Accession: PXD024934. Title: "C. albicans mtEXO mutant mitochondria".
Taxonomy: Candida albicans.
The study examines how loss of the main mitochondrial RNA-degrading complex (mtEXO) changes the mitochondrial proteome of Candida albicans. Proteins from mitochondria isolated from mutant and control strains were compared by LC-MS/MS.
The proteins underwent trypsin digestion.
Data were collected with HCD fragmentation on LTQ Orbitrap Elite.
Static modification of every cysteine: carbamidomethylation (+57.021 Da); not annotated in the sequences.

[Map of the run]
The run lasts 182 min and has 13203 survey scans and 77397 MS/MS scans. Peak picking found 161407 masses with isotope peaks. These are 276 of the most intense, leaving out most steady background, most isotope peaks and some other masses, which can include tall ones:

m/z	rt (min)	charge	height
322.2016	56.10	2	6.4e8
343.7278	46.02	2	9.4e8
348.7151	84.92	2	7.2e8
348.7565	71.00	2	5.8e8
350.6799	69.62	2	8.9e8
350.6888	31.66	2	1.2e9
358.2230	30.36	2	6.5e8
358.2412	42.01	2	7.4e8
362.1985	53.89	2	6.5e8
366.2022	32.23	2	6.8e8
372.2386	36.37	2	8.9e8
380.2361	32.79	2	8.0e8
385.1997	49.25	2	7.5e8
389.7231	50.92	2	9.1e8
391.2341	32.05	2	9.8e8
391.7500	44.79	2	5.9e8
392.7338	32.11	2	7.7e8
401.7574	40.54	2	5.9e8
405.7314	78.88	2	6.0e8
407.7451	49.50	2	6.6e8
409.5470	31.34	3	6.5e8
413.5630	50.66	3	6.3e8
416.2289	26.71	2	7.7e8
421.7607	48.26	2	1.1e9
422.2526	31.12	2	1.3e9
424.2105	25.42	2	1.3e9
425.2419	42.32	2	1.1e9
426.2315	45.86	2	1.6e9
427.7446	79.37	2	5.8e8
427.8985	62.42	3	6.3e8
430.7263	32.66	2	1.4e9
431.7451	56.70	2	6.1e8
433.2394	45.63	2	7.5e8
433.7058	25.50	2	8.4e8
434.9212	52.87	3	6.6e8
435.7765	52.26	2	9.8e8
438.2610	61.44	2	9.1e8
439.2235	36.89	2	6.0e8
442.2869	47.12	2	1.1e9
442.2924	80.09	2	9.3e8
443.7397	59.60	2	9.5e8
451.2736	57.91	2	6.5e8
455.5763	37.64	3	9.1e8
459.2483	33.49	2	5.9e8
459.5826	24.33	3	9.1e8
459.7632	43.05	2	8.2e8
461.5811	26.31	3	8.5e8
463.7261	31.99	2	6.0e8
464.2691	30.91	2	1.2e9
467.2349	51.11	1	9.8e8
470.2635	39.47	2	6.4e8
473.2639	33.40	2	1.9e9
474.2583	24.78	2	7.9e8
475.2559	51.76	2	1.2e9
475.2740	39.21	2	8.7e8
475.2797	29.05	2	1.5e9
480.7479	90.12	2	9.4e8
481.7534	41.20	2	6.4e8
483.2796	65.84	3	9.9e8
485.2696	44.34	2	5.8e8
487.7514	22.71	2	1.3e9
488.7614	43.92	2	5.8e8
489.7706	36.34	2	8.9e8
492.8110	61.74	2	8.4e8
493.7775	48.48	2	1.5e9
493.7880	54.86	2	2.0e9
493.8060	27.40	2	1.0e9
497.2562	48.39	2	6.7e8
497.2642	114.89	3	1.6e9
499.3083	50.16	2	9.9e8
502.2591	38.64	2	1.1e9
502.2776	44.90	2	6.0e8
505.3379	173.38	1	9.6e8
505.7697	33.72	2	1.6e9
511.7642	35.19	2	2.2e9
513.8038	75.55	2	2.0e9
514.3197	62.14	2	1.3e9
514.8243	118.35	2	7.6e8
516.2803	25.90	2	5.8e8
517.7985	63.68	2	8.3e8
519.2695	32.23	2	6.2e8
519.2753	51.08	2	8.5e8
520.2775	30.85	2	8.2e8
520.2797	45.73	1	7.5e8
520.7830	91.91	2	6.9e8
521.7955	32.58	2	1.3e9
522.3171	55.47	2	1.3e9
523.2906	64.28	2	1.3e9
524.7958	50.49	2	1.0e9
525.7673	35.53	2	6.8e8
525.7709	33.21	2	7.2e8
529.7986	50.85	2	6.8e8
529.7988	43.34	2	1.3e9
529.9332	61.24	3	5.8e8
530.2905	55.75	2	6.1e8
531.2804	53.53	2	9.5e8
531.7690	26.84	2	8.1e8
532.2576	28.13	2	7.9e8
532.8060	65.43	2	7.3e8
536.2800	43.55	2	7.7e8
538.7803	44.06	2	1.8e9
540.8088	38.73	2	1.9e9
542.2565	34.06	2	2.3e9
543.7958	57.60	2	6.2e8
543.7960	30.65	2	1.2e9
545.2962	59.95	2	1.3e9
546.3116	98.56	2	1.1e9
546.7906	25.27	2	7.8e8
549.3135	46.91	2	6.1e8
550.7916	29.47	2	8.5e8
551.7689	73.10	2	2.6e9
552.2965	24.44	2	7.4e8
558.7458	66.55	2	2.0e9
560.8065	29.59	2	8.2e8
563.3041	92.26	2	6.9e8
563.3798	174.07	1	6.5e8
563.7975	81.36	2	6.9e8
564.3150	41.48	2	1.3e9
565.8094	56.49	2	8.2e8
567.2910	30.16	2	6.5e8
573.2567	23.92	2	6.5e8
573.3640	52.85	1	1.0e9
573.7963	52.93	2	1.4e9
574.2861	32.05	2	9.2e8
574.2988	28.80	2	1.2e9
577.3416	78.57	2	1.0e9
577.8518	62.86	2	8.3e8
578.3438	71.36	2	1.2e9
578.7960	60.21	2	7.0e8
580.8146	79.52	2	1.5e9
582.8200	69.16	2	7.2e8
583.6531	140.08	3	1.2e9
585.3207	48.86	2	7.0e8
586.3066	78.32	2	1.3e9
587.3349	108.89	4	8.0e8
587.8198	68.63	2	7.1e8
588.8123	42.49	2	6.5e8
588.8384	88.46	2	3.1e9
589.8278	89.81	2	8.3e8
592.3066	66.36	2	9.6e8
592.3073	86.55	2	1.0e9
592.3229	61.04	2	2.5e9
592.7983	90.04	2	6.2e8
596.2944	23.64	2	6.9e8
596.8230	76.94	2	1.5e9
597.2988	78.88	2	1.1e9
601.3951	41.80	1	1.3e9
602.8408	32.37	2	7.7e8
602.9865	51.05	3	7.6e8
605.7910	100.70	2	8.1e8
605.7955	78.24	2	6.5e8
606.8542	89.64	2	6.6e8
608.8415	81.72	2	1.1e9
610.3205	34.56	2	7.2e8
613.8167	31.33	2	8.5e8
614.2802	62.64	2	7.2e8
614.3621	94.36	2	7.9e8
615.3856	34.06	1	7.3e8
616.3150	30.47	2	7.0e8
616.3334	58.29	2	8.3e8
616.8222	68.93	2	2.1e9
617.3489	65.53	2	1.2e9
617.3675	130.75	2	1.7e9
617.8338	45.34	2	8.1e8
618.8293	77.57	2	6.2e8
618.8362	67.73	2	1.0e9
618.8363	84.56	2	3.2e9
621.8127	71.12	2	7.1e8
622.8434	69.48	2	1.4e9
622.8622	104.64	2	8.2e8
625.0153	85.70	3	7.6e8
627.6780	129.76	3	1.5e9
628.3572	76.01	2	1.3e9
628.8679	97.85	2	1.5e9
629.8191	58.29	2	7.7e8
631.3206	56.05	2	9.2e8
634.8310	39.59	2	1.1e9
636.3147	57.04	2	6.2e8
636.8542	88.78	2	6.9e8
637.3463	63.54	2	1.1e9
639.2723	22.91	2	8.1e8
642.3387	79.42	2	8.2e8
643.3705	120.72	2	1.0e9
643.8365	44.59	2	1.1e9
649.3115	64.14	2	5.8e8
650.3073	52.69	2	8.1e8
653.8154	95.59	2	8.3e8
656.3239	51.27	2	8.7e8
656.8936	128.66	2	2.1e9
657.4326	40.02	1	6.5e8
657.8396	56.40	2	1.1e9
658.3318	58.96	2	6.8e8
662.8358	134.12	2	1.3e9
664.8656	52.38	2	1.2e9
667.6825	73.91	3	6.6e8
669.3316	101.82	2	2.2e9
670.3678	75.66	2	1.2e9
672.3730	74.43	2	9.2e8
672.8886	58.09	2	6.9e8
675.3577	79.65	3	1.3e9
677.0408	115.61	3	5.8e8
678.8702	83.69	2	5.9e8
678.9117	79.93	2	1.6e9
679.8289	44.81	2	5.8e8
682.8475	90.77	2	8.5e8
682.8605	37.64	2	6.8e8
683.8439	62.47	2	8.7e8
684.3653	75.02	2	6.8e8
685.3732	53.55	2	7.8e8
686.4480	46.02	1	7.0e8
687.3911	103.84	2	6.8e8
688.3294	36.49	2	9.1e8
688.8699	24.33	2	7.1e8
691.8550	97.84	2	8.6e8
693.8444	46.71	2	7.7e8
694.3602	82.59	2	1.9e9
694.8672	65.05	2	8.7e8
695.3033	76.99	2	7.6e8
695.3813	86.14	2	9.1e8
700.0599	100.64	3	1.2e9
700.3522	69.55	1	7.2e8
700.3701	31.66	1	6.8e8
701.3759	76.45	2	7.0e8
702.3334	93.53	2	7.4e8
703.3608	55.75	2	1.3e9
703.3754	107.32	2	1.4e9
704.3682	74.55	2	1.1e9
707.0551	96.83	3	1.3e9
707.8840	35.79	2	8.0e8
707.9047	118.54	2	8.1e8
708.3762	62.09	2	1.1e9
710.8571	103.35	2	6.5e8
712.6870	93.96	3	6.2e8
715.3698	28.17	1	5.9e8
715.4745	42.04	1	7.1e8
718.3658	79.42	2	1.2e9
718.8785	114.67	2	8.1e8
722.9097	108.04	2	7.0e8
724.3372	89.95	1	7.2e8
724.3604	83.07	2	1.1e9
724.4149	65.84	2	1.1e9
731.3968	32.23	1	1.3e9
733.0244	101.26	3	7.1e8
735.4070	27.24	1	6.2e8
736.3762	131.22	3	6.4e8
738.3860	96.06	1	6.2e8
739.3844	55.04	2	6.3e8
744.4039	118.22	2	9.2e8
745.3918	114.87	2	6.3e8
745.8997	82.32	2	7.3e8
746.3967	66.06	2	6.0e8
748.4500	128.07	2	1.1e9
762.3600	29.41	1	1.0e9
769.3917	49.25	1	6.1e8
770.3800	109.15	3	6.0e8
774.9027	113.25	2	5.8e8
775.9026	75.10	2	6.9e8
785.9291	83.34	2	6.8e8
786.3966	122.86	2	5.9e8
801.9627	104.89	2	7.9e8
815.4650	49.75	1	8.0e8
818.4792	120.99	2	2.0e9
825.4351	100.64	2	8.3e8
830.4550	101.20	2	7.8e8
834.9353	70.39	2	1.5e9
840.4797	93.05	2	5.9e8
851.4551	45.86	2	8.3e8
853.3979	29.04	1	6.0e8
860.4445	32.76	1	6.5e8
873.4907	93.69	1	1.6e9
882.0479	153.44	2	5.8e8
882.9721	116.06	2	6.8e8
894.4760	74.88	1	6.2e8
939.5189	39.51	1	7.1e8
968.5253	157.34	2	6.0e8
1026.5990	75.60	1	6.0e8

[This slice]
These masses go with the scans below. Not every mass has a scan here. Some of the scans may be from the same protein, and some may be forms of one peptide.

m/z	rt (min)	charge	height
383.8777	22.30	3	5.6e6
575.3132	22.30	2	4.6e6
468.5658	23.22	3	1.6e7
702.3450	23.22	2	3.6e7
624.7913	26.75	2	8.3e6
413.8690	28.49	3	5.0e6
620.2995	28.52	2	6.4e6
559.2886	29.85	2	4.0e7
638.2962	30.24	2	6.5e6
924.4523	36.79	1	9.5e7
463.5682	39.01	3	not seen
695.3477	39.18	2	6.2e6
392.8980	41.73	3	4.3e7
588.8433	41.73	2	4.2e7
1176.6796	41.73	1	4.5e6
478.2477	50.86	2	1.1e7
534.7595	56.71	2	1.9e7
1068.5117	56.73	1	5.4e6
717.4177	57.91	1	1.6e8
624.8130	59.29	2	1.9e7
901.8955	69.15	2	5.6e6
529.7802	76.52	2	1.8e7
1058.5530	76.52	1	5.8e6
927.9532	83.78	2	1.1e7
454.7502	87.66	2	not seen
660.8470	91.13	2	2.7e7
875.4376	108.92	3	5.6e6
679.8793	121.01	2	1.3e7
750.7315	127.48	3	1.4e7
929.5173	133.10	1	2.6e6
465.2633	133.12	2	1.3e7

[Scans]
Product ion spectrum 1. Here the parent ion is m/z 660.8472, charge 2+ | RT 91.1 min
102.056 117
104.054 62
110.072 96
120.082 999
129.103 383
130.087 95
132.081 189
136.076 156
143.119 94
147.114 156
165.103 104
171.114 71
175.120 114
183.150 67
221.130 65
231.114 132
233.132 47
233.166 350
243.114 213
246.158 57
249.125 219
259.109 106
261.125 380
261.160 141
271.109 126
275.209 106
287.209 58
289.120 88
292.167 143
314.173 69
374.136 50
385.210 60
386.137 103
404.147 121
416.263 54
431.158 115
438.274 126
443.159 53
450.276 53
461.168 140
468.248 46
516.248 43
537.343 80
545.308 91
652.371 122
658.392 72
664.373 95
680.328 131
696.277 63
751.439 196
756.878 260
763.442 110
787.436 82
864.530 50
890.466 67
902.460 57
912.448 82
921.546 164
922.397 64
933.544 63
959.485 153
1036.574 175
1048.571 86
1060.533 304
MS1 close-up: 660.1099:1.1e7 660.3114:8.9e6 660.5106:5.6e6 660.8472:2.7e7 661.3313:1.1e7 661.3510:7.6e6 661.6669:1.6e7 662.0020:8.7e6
Peptide: FLTGDEIEQLR
Match probability: 99%
Source protein: Oxidoreductase (CAALFM_C502740WA, Q5AG85)
What each peak is: [(102.06, "imm(E)"), (120.08, "imm(F)"), (175.12, "y1"), (233.17, "a2"), (261.16, "b2"), (416.26, "y3"), (516.25, "b5-H2O"), (545.31, "y4"), (658.39, "y5"), (787.44, "y6"), (902.46, "y7"), (959.49, "y8"), (1060.53, "y9")]

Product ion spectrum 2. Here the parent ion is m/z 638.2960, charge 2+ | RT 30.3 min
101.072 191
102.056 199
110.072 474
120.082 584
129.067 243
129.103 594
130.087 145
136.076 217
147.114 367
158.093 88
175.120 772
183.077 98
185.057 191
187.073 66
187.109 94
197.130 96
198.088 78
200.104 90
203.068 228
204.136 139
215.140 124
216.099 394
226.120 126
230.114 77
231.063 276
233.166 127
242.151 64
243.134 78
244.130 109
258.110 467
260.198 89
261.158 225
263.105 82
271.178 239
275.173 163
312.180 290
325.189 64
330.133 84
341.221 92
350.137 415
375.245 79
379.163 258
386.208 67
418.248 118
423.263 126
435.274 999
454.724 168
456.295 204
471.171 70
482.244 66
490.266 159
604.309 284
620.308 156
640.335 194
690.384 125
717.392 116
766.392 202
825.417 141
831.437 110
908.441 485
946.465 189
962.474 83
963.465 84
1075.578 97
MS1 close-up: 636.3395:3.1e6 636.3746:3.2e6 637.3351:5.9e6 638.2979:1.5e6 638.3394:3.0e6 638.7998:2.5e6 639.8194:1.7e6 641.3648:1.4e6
Peptide: DDVDNINSQAGK
Match probability: 99%
Source protein: Asr1p (ASR1, A0A1D8PEZ0)
What each peak is: [(101.07, "imm(Q)"), (129.10, "y1-H2O"), (130.09, "y1-NH3"), (147.11, "y1"), (187.11, "y2-NH3"), (203.07, "a2"), (204.14, "y2"), (231.06, "b2"), (275.17, "y3"), (330.13, "b3"), (386.21, "y4-NH3"), (490.27, "y5"), (604.31, "y6"), (717.39, "y7"), (831.44, "y8"), (946.47, "y9")]

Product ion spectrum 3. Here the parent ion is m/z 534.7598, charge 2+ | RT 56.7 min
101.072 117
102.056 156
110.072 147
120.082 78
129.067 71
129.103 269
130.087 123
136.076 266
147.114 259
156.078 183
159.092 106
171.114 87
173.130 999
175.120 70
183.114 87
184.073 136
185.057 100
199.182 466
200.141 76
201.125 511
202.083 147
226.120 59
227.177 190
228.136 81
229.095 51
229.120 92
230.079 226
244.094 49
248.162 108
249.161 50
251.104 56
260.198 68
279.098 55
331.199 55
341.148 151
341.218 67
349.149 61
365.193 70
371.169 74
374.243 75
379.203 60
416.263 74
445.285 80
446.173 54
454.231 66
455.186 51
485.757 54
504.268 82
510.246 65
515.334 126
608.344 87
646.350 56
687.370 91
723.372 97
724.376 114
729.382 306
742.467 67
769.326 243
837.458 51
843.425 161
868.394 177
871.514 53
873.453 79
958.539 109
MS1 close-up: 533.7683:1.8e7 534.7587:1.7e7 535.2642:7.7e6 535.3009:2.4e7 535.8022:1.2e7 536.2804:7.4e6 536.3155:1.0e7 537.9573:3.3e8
Peptide: SLVGSDMMTK
Match probability: 99%
Source protein: Oxidoreductase (CAALFM_C502740WA, Q5AG85)
What each peak is: [(129.10, "y1-H2O"), (130.09, "y1-NH3"), (147.11, "y1"), (173.13, "a2"), (183.11, "b2-H2O"), (201.13, "b2"), (248.16, "y2"), (379.20, "y3"), (510.25, "y4"), (769.33, "y7"), (868.39, "y8")]
Apparently also in the isolation window: ILNPQDIEK, 2+, precursor 535.30. Ions: b2 227.18, b3 341.22, y4 504.27, y6 729.38, y7 843.43

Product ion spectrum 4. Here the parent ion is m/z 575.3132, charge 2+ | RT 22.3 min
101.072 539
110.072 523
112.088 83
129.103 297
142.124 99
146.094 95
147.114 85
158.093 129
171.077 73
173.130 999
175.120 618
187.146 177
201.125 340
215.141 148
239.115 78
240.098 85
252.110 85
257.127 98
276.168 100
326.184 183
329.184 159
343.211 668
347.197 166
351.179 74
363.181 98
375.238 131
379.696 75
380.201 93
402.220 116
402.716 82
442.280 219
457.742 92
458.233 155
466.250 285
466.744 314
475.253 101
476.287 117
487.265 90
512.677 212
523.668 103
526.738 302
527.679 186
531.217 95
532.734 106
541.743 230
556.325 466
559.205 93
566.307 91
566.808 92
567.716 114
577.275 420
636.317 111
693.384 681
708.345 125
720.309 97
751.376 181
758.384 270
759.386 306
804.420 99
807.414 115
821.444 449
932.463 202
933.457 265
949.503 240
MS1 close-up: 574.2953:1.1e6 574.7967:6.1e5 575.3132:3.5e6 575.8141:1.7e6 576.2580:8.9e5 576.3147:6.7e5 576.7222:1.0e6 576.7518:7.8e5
Peptide: SLQQHNVPAR
Match probability: 99%
Source protein: Oxidoreductase (CAALFM_C502740WA, Q5AG85)
What each peak is: [(101.07, "imm(Q)"), (110.07, "imm(H)"), (112.09, "imm(R-NH3)"), (158.09, "y1-NH3"), (173.13, "a2"), (175.12, "y1"), (201.13, "b2"), (252.11, "int. HN"), (257.13, "int. QQ"), (326.18, "y3-NH3"), (329.18, "b3"), (343.21, "y3"), (347.20, "y6^2+"), (351.18, "int. HNV"), (402.72, "y7-NH3^2+"), (442.28, "y4"), (466.74, "y8-NH3^2+"), (475.25, "y8^2+"), (556.33, "y5"), (566.31, "precursor-H2O^2+"), (566.81, "precursor-H2O^2+ 13C"), (577.28, "b5-NH3"), (693.38, "y6"), (708.35, "b6"), (804.42, "y7-NH3"), (807.41, "b7"), (821.44, "y7"), (949.50, "y8")]

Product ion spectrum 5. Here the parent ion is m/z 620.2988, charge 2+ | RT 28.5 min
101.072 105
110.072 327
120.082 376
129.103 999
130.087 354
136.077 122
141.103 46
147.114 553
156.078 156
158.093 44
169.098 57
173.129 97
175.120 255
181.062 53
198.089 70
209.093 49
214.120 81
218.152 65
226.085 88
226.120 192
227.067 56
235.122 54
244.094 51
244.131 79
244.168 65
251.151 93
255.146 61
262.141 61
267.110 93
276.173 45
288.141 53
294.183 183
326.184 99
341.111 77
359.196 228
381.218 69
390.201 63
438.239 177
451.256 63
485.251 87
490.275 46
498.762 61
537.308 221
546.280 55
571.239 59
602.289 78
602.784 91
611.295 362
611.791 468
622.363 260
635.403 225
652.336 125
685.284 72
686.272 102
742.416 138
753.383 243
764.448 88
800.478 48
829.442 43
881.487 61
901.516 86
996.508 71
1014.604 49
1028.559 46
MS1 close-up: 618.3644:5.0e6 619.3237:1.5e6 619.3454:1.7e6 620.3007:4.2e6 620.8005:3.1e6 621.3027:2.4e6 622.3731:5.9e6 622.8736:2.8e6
Peptide: QDDKTDVGSFK
Match probability: 99%
Source protein: Oxidoreductase (CAALFM_C502740WA, Q5AG85)
What each peak is: [(101.07, "a1"), (120.08, "imm(F)"), (129.10, "y1-H2O"), (130.09, "y1-NH3"), (147.11, "y1"), (226.09, "b2-H2O"), (227.07, "b2-NH3"), (244.09, "b2"), (244.13, "int. DK"), (276.17, "y2-H2O"), (294.18, "y2"), (341.11, "b3-H2O"), (381.22, "y3"), (438.24, "y4"), (498.76, "y9^2+"), (537.31, "y5"), (571.24, "b5-NH3"), (611.30, "precursor-H2O^2+"), (611.79, "precursor-NH3^2+"), (652.34, "y6"), (685.28, "b6-H2O"), (686.27, "b6-NH3"), (753.38, "y7"), (881.49, "y8"), (996.51, "y9")]

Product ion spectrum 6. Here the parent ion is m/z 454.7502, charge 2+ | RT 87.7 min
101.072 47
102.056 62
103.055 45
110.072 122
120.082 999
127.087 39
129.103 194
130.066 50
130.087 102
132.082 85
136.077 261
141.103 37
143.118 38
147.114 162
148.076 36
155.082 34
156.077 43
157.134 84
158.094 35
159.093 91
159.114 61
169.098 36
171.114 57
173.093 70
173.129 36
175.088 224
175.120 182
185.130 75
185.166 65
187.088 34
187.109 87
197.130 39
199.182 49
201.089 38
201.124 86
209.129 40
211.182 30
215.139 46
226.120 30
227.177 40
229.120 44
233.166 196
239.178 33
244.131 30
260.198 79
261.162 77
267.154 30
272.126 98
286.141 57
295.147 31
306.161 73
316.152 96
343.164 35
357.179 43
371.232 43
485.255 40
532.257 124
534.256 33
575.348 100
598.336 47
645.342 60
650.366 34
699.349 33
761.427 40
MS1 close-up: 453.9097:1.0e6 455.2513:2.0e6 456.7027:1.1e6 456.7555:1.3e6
Peptide: FWSVEIK
Match probability: 98%
Source protein: Oxidoreductase (CAALFM_C502740WA, Q5AG85)
What each peak is: [(102.06, "imm(E)"), (120.08, "imm(F)"), (129.10, "y1-H2O"), (130.09, "y1-NH3"), (147.11, "y1"), (159.09, "imm(W)"), (260.20, "y2"), (306.16, "a2"), (316.15, "int. SVE"), (371.23, "y3-H2O"), (575.35, "y5"), (761.43, "y6")]

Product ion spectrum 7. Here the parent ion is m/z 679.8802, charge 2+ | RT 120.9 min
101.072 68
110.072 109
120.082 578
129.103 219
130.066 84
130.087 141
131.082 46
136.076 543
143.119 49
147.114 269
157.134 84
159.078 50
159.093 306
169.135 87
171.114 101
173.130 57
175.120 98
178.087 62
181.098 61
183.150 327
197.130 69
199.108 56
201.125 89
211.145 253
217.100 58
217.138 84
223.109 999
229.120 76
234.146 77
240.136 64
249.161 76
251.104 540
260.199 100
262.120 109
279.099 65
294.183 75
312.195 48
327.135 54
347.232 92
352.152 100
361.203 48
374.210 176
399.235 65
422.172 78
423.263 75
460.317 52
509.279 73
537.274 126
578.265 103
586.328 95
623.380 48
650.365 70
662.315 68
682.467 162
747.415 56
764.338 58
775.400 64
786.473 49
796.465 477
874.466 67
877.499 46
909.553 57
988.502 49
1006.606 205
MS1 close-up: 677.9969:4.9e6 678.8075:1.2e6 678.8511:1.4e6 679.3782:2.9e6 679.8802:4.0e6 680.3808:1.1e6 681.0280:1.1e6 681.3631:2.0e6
Peptide: SYTPLPLYYLK with an M+1 precursor
Match probability: 99%
Source protein: Oxidoreductase (CAALFM_C502740WA, Q5AG85)
What each peak is: [(129.10, "y1-H2O"), (130.09, "y1-NH3"), (136.08, "imm(Y)"), (147.11, "y1"), (171.11, "int. TP-CO"), (181.10, "int. TP-H2O"), (183.15, "int. PL-CO"), (199.11, "int. TP"), (211.15, "int. PL"), (223.11, "a2"), (251.10, "b2"), (260.20, "y2"), (294.18, "int. TPL-H2O"), (312.20, "int. TPL"), (327.14, "int. YY"), (352.15, "b3"), (374.21, "int. PLY"), (423.26, "y3"), (537.27, "int. PLYY"), (586.33, "y4"), (747.42, "int. PLPLYY"), (796.47, "y6"), (909.55, "y7"), (1006.61, "y8")]

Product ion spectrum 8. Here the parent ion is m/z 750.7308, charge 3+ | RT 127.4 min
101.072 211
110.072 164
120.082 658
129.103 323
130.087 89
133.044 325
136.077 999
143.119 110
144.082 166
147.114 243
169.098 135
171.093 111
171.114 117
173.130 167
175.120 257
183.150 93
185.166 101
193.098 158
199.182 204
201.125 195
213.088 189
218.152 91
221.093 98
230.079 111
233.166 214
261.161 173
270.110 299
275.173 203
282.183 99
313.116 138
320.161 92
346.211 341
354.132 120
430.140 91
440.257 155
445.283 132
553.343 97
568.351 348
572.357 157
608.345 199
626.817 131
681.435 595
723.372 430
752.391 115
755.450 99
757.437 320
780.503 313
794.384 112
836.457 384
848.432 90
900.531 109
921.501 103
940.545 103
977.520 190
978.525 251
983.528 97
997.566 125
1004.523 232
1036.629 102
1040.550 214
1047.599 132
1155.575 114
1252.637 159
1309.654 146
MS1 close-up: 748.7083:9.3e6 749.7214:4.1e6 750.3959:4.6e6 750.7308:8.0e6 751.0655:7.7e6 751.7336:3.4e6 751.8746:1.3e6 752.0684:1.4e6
Peptide: KPASLAIVCGPDGFIDYVAGAK with an M+1 precursor
Match probability: 99%
Source protein: Oxidoreductase (CAALFM_C502740WA, Q5AG85)
What each peak is: [(120.08, "imm(F)"), (129.10, "y1-H2O"), (130.09, "y1-NH3"), (133.04, "imm(C(cam))"), (136.08, "imm(Y)"), (143.12, "int. VA-CO"), (147.11, "y1"), (169.10, "int. PA"), (171.11, "int. VA"), (201.13, "y2-NH3"), (213.09, "int. PD"), (218.15, "y2"), (233.17, "int. FI-CO"), (261.16, "int. FI"), (270.11, "int. GPD"), (275.17, "y3"), (346.21, "y4"), (430.14, "int. CGPD"), (440.26, "int. PASLA"), (445.28, "y5"), (553.34, "int. PASLAI"), (568.35, "b6"), (608.35, "y6"), (626.82, "y12^2+"), (681.44, "b7"), (723.37, "y7"), (780.50, "b8"), (836.46, "y8"), (940.55, "b9"), (983.53, "y9"), (997.57, "b10"), (1040.55, "y10"), (1155.58, "y11"), (1252.64, "y12"), (1309.65, "y13")]

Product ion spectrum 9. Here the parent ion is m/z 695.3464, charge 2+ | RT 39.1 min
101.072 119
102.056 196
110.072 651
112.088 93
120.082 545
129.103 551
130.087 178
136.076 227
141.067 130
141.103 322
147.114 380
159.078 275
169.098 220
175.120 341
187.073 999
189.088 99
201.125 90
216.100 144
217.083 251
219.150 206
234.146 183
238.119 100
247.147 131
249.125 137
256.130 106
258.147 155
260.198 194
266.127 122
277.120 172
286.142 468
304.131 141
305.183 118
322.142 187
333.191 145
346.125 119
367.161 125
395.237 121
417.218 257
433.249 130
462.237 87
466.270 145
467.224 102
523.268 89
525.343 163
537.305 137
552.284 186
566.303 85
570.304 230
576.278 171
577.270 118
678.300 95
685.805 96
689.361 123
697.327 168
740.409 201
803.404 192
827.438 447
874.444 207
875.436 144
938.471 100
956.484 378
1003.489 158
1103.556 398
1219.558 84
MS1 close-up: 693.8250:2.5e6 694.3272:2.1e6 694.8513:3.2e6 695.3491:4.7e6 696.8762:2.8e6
Peptide: GEVFESGLHQASK with an M+1 precursor
Match probability: 99%
Source protein: Oxidoreductase (CAALFM_C502740WA, Q5AG85)
What each peak is: [(101.07, "imm(Q)"), (102.06, "imm(E)"), (110.07, "imm(H)"), (120.08, "imm(F)"), (129.10, "y1-H2O"), (130.09, "y1-NH3"), (147.11, "y1"), (159.08, "a2"), (187.07, "b2"), (189.09, "int. ES-CO"), (217.08, "int. ES"), (219.15, "int. VF-CO"), (234.15, "y2"), (247.15, "int. VF"), (249.13, "int. FE-CO"), (258.15, "a3"), (266.13, "int. HQ"), (277.12, "int. FE"), (286.14, "b3"), (305.18, "y3"), (333.19, "y6-H2O^2+"), (552.28, "y10^2+"), (570.30, "y5"), (740.41, "y7"), (827.44, "y8"), (938.47, "y9-H2O"), (956.48, "y9"), (1103.56, "y10")]

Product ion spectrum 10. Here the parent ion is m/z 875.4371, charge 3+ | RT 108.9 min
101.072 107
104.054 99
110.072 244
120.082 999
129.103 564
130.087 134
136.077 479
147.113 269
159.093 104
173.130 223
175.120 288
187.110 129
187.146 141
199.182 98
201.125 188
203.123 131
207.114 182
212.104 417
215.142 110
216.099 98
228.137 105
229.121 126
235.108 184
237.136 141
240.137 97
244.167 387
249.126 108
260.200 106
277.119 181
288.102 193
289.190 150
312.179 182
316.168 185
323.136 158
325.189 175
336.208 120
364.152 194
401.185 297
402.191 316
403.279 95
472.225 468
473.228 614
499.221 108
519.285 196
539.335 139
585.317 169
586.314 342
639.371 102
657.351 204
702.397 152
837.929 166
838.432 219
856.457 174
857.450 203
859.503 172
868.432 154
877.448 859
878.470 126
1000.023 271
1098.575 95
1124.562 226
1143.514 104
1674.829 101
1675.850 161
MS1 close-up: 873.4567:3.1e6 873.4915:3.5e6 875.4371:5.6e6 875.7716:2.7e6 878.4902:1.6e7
Peptide: VSFEYPNLPNQDEYTNLVEKPK
Match probability: 60%
Source protein: Oxidoreductase (CAALFM_C502740WA, Q5AG85), if the peptide is right
What each peak is: [(101.07, "imm(Q)"), (120.08, "imm(F)"), (129.10, "y1-H2O"), (130.09, "y1-NH3"), (136.08, "imm(Y)"), (147.11, "y1"), (187.11, "b2"), (244.17, "y2"), (316.17, "b3-H2O"), (325.19, "int. PNL"), (364.15, "int. SFE"), (837.93, "y14^2+"), (838.43, "y14^2+ 13C"), (1000.02, "y17^2+"), (1674.83, "y14")]

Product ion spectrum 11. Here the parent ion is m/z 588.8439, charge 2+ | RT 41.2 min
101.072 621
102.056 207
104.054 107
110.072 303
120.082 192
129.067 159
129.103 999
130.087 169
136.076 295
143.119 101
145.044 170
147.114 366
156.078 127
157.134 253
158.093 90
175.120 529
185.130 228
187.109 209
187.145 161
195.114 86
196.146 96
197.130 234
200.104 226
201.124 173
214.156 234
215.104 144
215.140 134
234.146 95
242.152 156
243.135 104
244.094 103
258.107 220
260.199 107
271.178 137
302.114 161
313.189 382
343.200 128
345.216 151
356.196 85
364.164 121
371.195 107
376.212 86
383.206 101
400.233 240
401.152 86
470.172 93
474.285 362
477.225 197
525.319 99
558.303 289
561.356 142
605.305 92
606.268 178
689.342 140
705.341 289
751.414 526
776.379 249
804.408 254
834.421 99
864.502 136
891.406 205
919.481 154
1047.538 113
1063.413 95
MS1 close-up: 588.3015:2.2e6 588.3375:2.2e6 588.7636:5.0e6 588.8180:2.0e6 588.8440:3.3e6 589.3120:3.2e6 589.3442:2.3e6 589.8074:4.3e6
Peptide: IAQLPEHLQK
Match probability: 95%
Source protein: Asr1p (ASR1, A0A1D8PEZ0)
What each peak is: [(101.07, "imm(Q)"), (102.06, "imm(E)"), (110.07, "imm(H)"), (129.10, "y1-H2O"), (130.09, "y1-NH3"), (147.11, "y1"), (157.13, "a2"), (185.13, "b2"), (313.19, "b3"), (376.21, "y6^2+"), (525.32, "y4"), (751.41, "y6"), (864.50, "y7")]

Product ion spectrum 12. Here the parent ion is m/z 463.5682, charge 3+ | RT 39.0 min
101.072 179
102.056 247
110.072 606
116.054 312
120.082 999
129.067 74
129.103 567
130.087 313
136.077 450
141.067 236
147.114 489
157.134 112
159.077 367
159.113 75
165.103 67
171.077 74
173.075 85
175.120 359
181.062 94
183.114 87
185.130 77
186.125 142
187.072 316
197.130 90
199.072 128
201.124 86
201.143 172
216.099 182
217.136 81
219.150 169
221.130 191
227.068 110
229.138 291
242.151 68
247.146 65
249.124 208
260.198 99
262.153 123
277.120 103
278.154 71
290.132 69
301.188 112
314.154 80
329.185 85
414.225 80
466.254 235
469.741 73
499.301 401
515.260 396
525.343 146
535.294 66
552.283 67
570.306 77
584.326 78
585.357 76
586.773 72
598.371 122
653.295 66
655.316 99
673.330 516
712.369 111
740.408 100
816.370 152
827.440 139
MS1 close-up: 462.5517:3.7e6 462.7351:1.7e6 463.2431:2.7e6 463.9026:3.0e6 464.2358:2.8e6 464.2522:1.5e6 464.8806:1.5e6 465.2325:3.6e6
Peptide: GEVFESGLHQASK
Match probability: 99%
Source protein: Oxidoreductase (CAALFM_C502740WA, Q5AG85)
What each peak is: [(101.07, "imm(Q)"), (102.06, "imm(E)"), (110.07, "imm(H)"), (120.08, "imm(F)"), (129.10, "y1-H2O"), (130.09, "y1-NH3"), (147.11, "y1"), (159.08, "a2"), (187.07, "b2"), (414.23, "y8^2+"), (469.74, "y9-H2O^2+"), (552.28, "y10^2+"), (570.31, "y5"), (740.41, "y7"), (827.44, "y8")]
Apparently also in the isolation window: TGGLVPVQR, 2+, precursor 463.78. Ions: y1 175.12, b3 216.10, b4 329.19, y4 499.30, y5 598.37

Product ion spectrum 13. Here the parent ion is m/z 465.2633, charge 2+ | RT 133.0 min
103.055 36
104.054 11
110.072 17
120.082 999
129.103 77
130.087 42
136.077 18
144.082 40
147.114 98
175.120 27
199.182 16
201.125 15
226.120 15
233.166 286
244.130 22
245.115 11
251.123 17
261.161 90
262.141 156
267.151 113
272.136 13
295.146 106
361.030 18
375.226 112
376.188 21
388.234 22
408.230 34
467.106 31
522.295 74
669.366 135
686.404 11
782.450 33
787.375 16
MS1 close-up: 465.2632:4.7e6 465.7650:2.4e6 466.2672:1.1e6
Peptide: FLFFLDK
Match probability: 99%
Source protein: Oxidoreductase (CAALFM_C502740WA, Q5AG85)
What each peak is: [(120.08, "imm(F)"), (129.10, "y1-H2O"), (130.09, "y1-NH3"), (147.11, "y1"), (233.17, "a2"), (244.13, "y2-H2O"), (245.12, "y2-NH3"), (261.16, "b2"), (262.14, "y2"), (267.15, "int. FF-CO"), (295.15, "int. FF"), (375.23, "y3"), (376.19, "int. FLD"), (408.23, "b3"), (522.30, "y4"), (669.37, "y5"), (782.45, "y6")]

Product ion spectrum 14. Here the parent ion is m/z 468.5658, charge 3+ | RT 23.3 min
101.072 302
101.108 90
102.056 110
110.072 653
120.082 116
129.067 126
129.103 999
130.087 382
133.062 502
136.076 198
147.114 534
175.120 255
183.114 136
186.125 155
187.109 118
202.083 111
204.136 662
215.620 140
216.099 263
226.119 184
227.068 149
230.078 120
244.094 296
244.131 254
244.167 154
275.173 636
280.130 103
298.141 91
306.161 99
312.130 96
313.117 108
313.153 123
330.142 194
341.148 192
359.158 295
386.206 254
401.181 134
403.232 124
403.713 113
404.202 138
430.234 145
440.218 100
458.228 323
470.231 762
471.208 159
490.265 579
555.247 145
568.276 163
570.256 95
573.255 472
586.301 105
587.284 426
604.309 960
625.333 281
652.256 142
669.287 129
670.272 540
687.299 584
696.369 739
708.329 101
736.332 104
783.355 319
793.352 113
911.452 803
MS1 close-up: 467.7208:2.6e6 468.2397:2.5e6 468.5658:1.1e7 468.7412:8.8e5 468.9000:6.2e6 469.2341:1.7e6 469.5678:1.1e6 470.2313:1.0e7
Compared with scan 2, this peptide measures about 128.10 Da heavier. The peaks in common include scan 2's y1, y2, y3, y5 and y6. Shifted by that mass: that scan's b2 to 359.16 (b3 here), b3 to 458.23 (b4 here).
Peptide: KDDVDNINSQAGK
Match probability: 99%
Source protein: Asr1p (ASR1, A0A1D8PEZ0)
What each peak is: [(101.07, "imm(Q)"), (101.11, "a1"), (129.07, "int. AG"), (129.10, "y1-H2O"), (130.09, "y1-NH3"), (147.11, "y1"), (186.13, "y2-H2O"), (187.11, "y2-NH3"), (202.08, "int. NS"), (204.14, "y2"), (216.10, "int. SQ"), (226.12, "b2-H2O"), (230.08, "int. DN"), (244.13, "b2"), (275.17, "y3"), (312.13, "int. NSQ-H2O"), (330.14, "int. NSQ"), (341.15, "b3-H2O"), (359.16, "b3"), (386.21, "y4-NH3"), (401.18, "int. NSQA"), (403.23, "y4"), (430.23, "a4"), (440.22, "b4-H2O"), (458.23, "b4"), (490.27, "y5"), (555.25, "b5-H2O"), (573.26, "b5"), (586.30, "y6-H2O"), (587.28, "y6-NH3"), (604.31, "y6"), (669.29, "b6-H2O"), (670.27, "b6-NH3"), (687.30, "b6"), (783.36, "b7-NH3")]

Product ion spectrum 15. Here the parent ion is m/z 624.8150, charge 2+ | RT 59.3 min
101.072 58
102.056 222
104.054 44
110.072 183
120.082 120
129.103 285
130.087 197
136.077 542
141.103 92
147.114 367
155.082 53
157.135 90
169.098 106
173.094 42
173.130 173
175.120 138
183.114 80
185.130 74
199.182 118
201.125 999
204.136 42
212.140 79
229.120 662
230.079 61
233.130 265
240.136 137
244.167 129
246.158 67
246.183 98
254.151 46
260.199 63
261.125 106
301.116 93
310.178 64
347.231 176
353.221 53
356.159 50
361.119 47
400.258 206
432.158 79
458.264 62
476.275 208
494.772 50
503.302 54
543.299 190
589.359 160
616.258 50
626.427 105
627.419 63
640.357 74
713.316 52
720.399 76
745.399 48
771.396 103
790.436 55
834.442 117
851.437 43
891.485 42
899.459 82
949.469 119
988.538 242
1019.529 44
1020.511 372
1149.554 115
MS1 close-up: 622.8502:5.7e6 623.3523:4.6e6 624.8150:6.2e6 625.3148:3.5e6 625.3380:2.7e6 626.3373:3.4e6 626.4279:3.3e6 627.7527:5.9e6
Peptide: VEADNMIETVK
Match probability: 99%
Source protein: Oxidoreductase (CAALFM_C502740WA, Q5AG85)
What each peak is: [(102.06, "imm(E)"), (104.05, "imm(M)"), (129.10, "y1-H2O"), (130.09, "y1-NH3"), (147.11, "y1"), (201.13, "a2"), (229.12, "b2"), (230.08, "int. DN"), (246.18, "y2"), (301.12, "int. ADN"), (347.23, "y3"), (361.12, "int. DNM"), (432.16, "int. ADNM"), (458.26, "y4-H2O"), (476.28, "y4"), (589.36, "y5"), (720.40, "y6"), (834.44, "y7"), (949.47, "y8"), (1020.51, "y9"), (1149.55, "y10")]

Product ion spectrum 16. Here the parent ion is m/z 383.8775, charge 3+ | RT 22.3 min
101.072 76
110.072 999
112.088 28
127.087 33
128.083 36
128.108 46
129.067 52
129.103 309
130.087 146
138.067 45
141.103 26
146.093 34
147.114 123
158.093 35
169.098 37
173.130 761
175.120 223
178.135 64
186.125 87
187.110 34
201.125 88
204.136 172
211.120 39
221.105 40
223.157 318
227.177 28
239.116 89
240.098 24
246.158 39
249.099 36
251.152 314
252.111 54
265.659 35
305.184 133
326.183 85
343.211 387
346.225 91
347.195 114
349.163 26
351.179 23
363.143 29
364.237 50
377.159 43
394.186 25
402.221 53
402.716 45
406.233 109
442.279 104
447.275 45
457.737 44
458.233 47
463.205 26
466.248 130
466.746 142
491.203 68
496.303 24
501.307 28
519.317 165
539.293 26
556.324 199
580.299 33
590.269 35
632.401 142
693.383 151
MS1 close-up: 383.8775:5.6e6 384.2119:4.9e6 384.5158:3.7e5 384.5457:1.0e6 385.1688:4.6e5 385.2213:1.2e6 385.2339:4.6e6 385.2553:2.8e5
Same neutral mass as scan 4, in a different charge state and at about the same time. Shared peaks include scan 4's b2, y1, y3, y4, y5, y6 and y6^2+.
Peptide: SLQQHNVPAR
Match probability: 99%
Source protein: Oxidoreductase (CAALFM_C502740WA, Q5AG85)
What each peak is: [(101.07, "imm(Q)"), (110.07, "imm(H)"), (112.09, "imm(R-NH3)"), (141.10, "int. PA-CO"), (158.09, "y1-NH3"), (169.10, "int. PA"), (173.13, "a2"), (175.12, "y1"), (201.13, "b2"), (246.16, "y2"), (252.11, "int. HN"), (326.18, "y3-NH3"), (343.21, "y3"), (347.20, "y6^2+"), (351.18, "int. HNV"), (394.19, "int. QQH"), (442.28, "y4"), (466.75, "y8-NH3^2+"), (539.29, "y5-NH3"), (556.32, "y5"), (693.38, "y6")]

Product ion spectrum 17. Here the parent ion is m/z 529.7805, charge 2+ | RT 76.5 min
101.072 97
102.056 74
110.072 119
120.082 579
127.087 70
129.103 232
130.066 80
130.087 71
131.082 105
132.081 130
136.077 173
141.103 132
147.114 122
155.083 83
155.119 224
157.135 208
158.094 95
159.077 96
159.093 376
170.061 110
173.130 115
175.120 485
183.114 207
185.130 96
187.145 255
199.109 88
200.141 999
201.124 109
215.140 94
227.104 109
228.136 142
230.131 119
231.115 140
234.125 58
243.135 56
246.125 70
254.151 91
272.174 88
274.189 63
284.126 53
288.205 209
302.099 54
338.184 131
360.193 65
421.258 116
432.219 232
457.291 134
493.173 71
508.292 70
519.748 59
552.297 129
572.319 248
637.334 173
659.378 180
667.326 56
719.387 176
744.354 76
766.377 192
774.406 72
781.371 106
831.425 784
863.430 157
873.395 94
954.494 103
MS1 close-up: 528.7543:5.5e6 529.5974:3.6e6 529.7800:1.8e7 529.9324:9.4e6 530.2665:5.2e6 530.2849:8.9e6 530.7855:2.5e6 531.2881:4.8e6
Peptide: NIGDELELR
Match probability: 99%
Source protein: Oxidoreductase (CAALFM_C502740WA, Q5AG85)
What each peak is: [(102.06, "imm(E)"), (158.09, "y1-NH3"), (175.12, "y1"), (200.14, "a2"), (228.14, "b2"), (288.21, "y2"), (302.10, "int. GDE"), (659.38, "y5"), (774.41, "y6"), (831.43, "y7")]
Apparently also in the isolation window: QFNDMFVR, 2+, precursor 528.75. Ions: y2 274.19, y3 421.26, y4 552.30, y5 667.33, y6 781.37

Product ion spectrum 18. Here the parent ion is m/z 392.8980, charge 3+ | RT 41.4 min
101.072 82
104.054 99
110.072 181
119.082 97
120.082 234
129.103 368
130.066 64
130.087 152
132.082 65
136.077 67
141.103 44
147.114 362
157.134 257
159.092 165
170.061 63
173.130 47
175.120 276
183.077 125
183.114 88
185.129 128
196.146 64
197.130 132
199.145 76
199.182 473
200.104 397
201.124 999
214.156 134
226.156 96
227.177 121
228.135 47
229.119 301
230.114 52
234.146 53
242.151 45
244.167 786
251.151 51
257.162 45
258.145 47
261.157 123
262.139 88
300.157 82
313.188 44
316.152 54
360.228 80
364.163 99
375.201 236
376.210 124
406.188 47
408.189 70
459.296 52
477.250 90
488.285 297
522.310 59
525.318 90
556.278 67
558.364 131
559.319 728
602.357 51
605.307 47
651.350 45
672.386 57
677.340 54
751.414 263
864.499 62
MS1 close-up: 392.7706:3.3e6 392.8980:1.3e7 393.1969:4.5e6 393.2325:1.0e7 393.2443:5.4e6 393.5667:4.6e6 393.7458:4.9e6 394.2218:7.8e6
Same neutral mass as scan 11, at another charge and at about the same time. The peaks in common include scan 11's b2, b3, y1, y4, y6, y6^2+ and y7.
Peptide: IAQLPEHLQK
Match probability: 99%
Source protein: Asr1p (ASR1, A0A1D8PEZ0)
What each peak is: [(101.07, "imm(Q)"), (110.07, "imm(H)"), (129.10, "y1-H2O"), (130.09, "y1-NH3"), (147.11, "y1"), (157.13, "a2"), (185.13, "b2"), (257.16, "y2-H2O"), (258.15, "y2-NH3"), (313.19, "b3"), (376.21, "y6^2+"), (525.32, "y4"), (751.41, "y6"), (864.50, "y7")]

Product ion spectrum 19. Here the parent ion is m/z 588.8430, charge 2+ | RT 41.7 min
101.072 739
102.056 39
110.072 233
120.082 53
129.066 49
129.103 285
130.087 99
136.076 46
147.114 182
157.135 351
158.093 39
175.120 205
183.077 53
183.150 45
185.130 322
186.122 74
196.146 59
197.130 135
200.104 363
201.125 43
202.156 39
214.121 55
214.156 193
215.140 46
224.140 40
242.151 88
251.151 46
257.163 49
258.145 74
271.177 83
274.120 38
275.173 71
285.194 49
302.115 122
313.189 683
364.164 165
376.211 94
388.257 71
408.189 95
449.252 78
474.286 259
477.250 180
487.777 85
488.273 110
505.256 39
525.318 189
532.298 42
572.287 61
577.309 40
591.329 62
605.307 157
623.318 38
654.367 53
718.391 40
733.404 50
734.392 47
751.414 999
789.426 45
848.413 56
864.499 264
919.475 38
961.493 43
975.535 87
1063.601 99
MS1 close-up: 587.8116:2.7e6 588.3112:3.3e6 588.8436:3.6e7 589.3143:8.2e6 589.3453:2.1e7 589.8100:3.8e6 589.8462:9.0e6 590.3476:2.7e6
The same neutral mass as scan 18, in a different charge state and at about the same time. Recurring here: that scan's b2, b3, y1, y4, y6, y6^2+ and y7.
Peptide: IAQLPEHLQK
Match probability: 99%
Source protein: Asr1p (ASR1, A0A1D8PEZ0)
What each peak is: [(101.07, "imm(Q)"), (102.06, "imm(E)"), (110.07, "imm(H)"), (129.10, "y1-H2O"), (130.09, "y1-NH3"), (147.11, "y1"), (157.14, "a2"), (185.13, "b2"), (200.10, "int. AQ"), (214.16, "int. QL-CO"), (242.15, "int. QL"), (251.15, "int. HL"), (257.16, "y2-H2O"), (258.15, "y2-NH3"), (275.17, "y2"), (285.19, "a3"), (313.19, "b3"), (364.16, "int. PEH"), (376.21, "y6^2+"), (388.26, "y3"), (477.25, "int. LPEH"), (487.78, "y8-H2O^2+"), (488.27, "y8-NH3^2+"), (525.32, "y4"), (532.30, "y9^2+"), (605.31, "int. PEHLQ"), (654.37, "y5"), (733.40, "y6-H2O"), (734.39, "y6-NH3"), (751.41, "y6"), (789.43, "b7"), (864.50, "y7"), (975.54, "y8-NH3"), (1063.60, "y9")]

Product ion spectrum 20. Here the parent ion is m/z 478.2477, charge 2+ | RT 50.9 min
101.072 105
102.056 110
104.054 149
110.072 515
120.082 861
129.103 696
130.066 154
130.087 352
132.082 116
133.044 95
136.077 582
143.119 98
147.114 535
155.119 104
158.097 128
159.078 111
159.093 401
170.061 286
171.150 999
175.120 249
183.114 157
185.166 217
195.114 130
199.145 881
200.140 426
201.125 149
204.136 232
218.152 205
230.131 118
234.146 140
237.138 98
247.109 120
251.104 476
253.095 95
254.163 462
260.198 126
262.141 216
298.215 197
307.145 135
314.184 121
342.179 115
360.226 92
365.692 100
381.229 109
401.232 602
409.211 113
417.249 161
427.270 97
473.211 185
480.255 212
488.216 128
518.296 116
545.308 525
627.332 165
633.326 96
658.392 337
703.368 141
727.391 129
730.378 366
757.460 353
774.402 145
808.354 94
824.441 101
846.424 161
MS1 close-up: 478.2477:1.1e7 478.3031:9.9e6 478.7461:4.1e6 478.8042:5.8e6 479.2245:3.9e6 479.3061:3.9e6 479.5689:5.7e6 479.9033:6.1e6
Peptide: TGVDHLDAK
Match probability: 90%
Source protein: Asr1p (ASR1, A0A1D8PEZ0)
What each peak is: [(110.07, "imm(H)"), (129.10, "y1-H2O"), (130.09, "y1-NH3"), (147.11, "y1"), (159.08, "b2"), (200.14, "y2-H2O"), (201.13, "y2-NH3"), (218.15, "y2")]
Apparently also in the isolation window: VVVLGAGGVGK, 2+, precursor 478.30. Ions: b2 199.15, y2 204.14, b3 298.22, y4 360.23, y5 417.25, y7 545.31, y8 658.39, y9 757.46

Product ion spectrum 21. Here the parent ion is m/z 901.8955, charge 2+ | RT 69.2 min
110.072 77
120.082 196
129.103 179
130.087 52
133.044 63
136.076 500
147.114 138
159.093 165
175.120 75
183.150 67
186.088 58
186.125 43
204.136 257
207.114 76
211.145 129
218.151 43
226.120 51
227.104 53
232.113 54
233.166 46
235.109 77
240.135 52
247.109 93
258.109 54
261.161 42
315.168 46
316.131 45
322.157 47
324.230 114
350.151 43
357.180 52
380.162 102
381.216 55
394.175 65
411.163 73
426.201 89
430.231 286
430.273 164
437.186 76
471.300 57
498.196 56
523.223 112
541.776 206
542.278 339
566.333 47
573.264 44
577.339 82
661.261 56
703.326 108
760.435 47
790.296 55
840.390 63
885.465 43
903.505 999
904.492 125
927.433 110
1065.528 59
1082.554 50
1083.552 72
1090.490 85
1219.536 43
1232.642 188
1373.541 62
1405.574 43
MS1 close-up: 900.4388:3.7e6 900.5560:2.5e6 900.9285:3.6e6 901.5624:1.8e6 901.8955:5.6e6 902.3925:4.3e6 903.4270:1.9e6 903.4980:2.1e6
Peptide: FSYWEYSHGTDPEGK
Match probability: 99%
Source protein: Oxidoreductase (CAALFM_C502740WA, Q5AG85)
What each peak is: [(110.07, "imm(H)"), (120.08, "imm(F)"), (129.10, "y1-H2O"), (130.09, "y1-NH3"), (136.08, "imm(Y)"), (147.11, "y1"), (159.09, "imm(W)"), (186.13, "y2-H2O"), (204.14, "y2"), (207.11, "a2"), (235.11, "b2"), (315.17, "y3-H2O"), (380.16, "b3-H2O"), (411.16, "int. HGTD"), (430.23, "y4"), (437.19, "int. SYW"), (703.33, "y7"), (840.39, "y8"), (927.43, "y9"), (1090.49, "y10"), (1219.54, "y11"), (1373.54, "b11")]

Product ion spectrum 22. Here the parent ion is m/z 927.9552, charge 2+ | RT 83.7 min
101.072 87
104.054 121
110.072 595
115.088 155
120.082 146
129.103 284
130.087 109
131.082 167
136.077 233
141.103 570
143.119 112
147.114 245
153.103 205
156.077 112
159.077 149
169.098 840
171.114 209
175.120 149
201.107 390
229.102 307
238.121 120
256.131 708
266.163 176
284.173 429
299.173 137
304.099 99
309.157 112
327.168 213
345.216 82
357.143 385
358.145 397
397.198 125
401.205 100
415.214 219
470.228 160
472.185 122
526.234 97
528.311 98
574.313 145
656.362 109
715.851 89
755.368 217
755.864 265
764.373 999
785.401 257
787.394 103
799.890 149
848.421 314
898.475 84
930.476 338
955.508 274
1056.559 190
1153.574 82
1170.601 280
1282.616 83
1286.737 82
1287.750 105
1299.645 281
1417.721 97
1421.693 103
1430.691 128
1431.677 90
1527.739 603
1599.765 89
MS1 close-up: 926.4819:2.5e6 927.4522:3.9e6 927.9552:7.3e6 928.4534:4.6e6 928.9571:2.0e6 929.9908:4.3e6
Peptide: SAPAPMENTGIEQLMHK with an M+1 precursor
Match probability: 99%
Source protein: Oxidoreductase (CAALFM_C502740WA, Q5AG85)
What each peak is: [(101.07, "imm(Q)"), (104.05, "imm(M)"), (110.07, "imm(H)"), (129.10, "y1-H2O"), (130.09, "y1-NH3"), (131.08, "a2"), (141.10, "int. AP-CO"), (143.12, "int. GI-CO"), (147.11, "y1"), (159.08, "b2"), (169.10, "int. AP"), (171.11, "int. GI"), (201.11, "int. PM-CO"), (229.10, "int. PM"), (238.12, "b3-H2O"), (256.13, "b3"), (266.16, "y2-H2O"), (284.17, "y2"), (299.17, "a4"), (309.16, "b4-H2O"), (327.17, "b4"), (358.15, "int. PME"), (401.21, "int. TGIE"), (415.21, "y3"), (472.19, "int. PMEN"), (526.23, "int. PAPME"), (656.36, "y5"), (715.85, "y12^2+"), (755.37, "y13-H2O^2+"), (755.86, "y13-NH3^2+"), (764.37, "y13^2+"), (785.40, "y6"), (799.89, "y14^2+"), (848.42, "y15^2+"), (955.51, "y8"), (1056.56, "y9"), (1153.57, "y10-NH3"), (1170.60, "y10"), (1282.62, "y11-NH3"), (1299.65, "y11"), (1421.69, "b14-H2O"), (1430.69, "y12"), (1527.74, "y13")]

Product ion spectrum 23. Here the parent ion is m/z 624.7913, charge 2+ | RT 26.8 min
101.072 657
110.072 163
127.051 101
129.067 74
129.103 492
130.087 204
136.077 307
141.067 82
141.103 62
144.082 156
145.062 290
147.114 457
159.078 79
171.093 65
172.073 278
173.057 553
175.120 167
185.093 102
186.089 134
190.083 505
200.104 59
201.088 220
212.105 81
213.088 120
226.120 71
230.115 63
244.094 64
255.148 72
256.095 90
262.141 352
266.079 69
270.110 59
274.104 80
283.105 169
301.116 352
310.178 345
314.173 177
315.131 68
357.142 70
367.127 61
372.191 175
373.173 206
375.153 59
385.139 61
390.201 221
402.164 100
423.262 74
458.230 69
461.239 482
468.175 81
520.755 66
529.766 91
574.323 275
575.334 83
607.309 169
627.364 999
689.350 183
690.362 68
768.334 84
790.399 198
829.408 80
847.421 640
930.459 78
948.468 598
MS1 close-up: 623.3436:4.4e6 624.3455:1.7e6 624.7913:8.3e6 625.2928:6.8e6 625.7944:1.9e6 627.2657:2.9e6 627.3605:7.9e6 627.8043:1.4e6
Peptide: DGQTGTDLAQDK
Match probability: 99%
Source protein: Asr1p (ASR1, A0A1D8PEZ0)
What each peak is: [(101.07, "imm(Q)"), (129.10, "y1-H2O"), (130.09, "y1-NH3"), (141.07, "int. TG-H2O"), (145.06, "a2"), (147.11, "y1"), (159.08, "int. TG"), (173.06, "b2"), (186.09, "int. GQ"), (200.10, "int. AQ"), (212.11, "int. QT-H2O"), (230.12, "int. QT"), (244.09, "int. QD"), (256.10, "int. GTD-H2O"), (262.14, "y2"), (274.10, "int. GTD"), (283.11, "b3-H2O"), (301.12, "b3"), (315.13, "int. AQD"), (372.19, "y3-H2O"), (373.17, "y3-NH3"), (375.15, "int. TGTD"), (385.14, "b4-NH3"), (390.20, "y3"), (402.16, "b4"), (461.24, "y4"), (529.77, "y10-H2O^2+"), (574.32, "y5"), (689.35, "y6"), (790.40, "y7"), (829.41, "y8-H2O"), (847.42, "y8"), (930.46, "y9-H2O"), (948.47, "y9")]

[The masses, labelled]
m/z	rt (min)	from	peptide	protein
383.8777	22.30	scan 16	SLQQHNVPAR	Oxidoreductase (Q5AG85)
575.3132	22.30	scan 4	SLQQHNVPAR	Oxidoreductase (Q5AG85)
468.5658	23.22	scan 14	KDDVDNINSQAGK	ASR1
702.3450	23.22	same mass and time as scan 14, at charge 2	KDDVDNINSQAGK	ASR1
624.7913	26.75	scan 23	DGQTGTDLAQDK	ASR1
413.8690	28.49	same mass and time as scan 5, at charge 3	QDDKTDVGSFK	Oxidoreductase (Q5AG85)
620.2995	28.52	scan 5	QDDKTDVGSFK	Oxidoreductase (Q5AG85)
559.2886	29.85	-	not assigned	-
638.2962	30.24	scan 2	DDVDNINSQAGK	ASR1
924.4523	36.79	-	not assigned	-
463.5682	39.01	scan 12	GEVFESGLHQASK	Oxidoreductase (Q5AG85)
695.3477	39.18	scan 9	GEVFESGLHQASK with an M+1 precursor	Oxidoreductase (Q5AG85)
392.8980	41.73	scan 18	IAQLPEHLQK	ASR1
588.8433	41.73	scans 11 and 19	IAQLPEHLQK	ASR1
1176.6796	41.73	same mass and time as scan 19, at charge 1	IAQLPEHLQK	ASR1
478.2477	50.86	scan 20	TGVDHLDAK	ASR1
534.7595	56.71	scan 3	SLVGSDMMTK	Oxidoreductase (Q5AG85)
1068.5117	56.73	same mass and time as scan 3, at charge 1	SLVGSDMMTK	Oxidoreductase (Q5AG85)
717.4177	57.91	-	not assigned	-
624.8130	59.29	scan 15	VEADNMIETVK	Oxidoreductase (Q5AG85)
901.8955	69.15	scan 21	FSYWEYSHGTDPEGK	Oxidoreductase (Q5AG85)
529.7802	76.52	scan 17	NIGDELELR	Oxidoreductase (Q5AG85)
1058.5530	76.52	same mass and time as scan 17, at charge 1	NIGDELELR	Oxidoreductase (Q5AG85)
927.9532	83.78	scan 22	SAPAPMENTGIEQLMHK with an M+1 precursor	Oxidoreductase (Q5AG85)
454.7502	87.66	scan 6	FWSVEIK	Oxidoreductase (Q5AG85)
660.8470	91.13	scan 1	FLTGDEIEQLR	Oxidoreductase (Q5AG85)
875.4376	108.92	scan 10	VSFEYPNLPNQDEYTNLVEKPK (uncertain)	Oxidoreductase (Q5AG85), if the peptide is right
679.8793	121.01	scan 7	SYTPLPLYYLK with an M+1 precursor	Oxidoreductase (Q5AG85)
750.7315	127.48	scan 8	KPASLAIVCGPDGFIDYVAGAK with an M+1 precursor	Oxidoreductase (Q5AG85)
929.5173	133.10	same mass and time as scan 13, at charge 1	FLFFLDK	Oxidoreductase (Q5AG85)
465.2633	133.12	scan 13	FLFFLDK	Oxidoreductase (Q5AG85)

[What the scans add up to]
- Scans 1, 3, 4, 5, 6, 7, 8, 9, 12, 13, 15, 16, 17, 21 and 22: 13 peptides of Oxidoreductase (CAALFM_C502740WA, Q5AG85). These scans cover residues 45-65, 73-89, 195-209, 217-223, 232-242, 291-299, 328-338, 393-399, 447-457, 470-479, 488-500 and 507-528 of its 555 residues. Scan 10 may belong here too.
- Scans 2, 11, 14, 18, 19, 20 and 23: 5 peptides of Asr1p (ASR1, A0A1D8PEZ0). These scans cover residues 12-24, 30-41 and 348-366 of its 385 residues.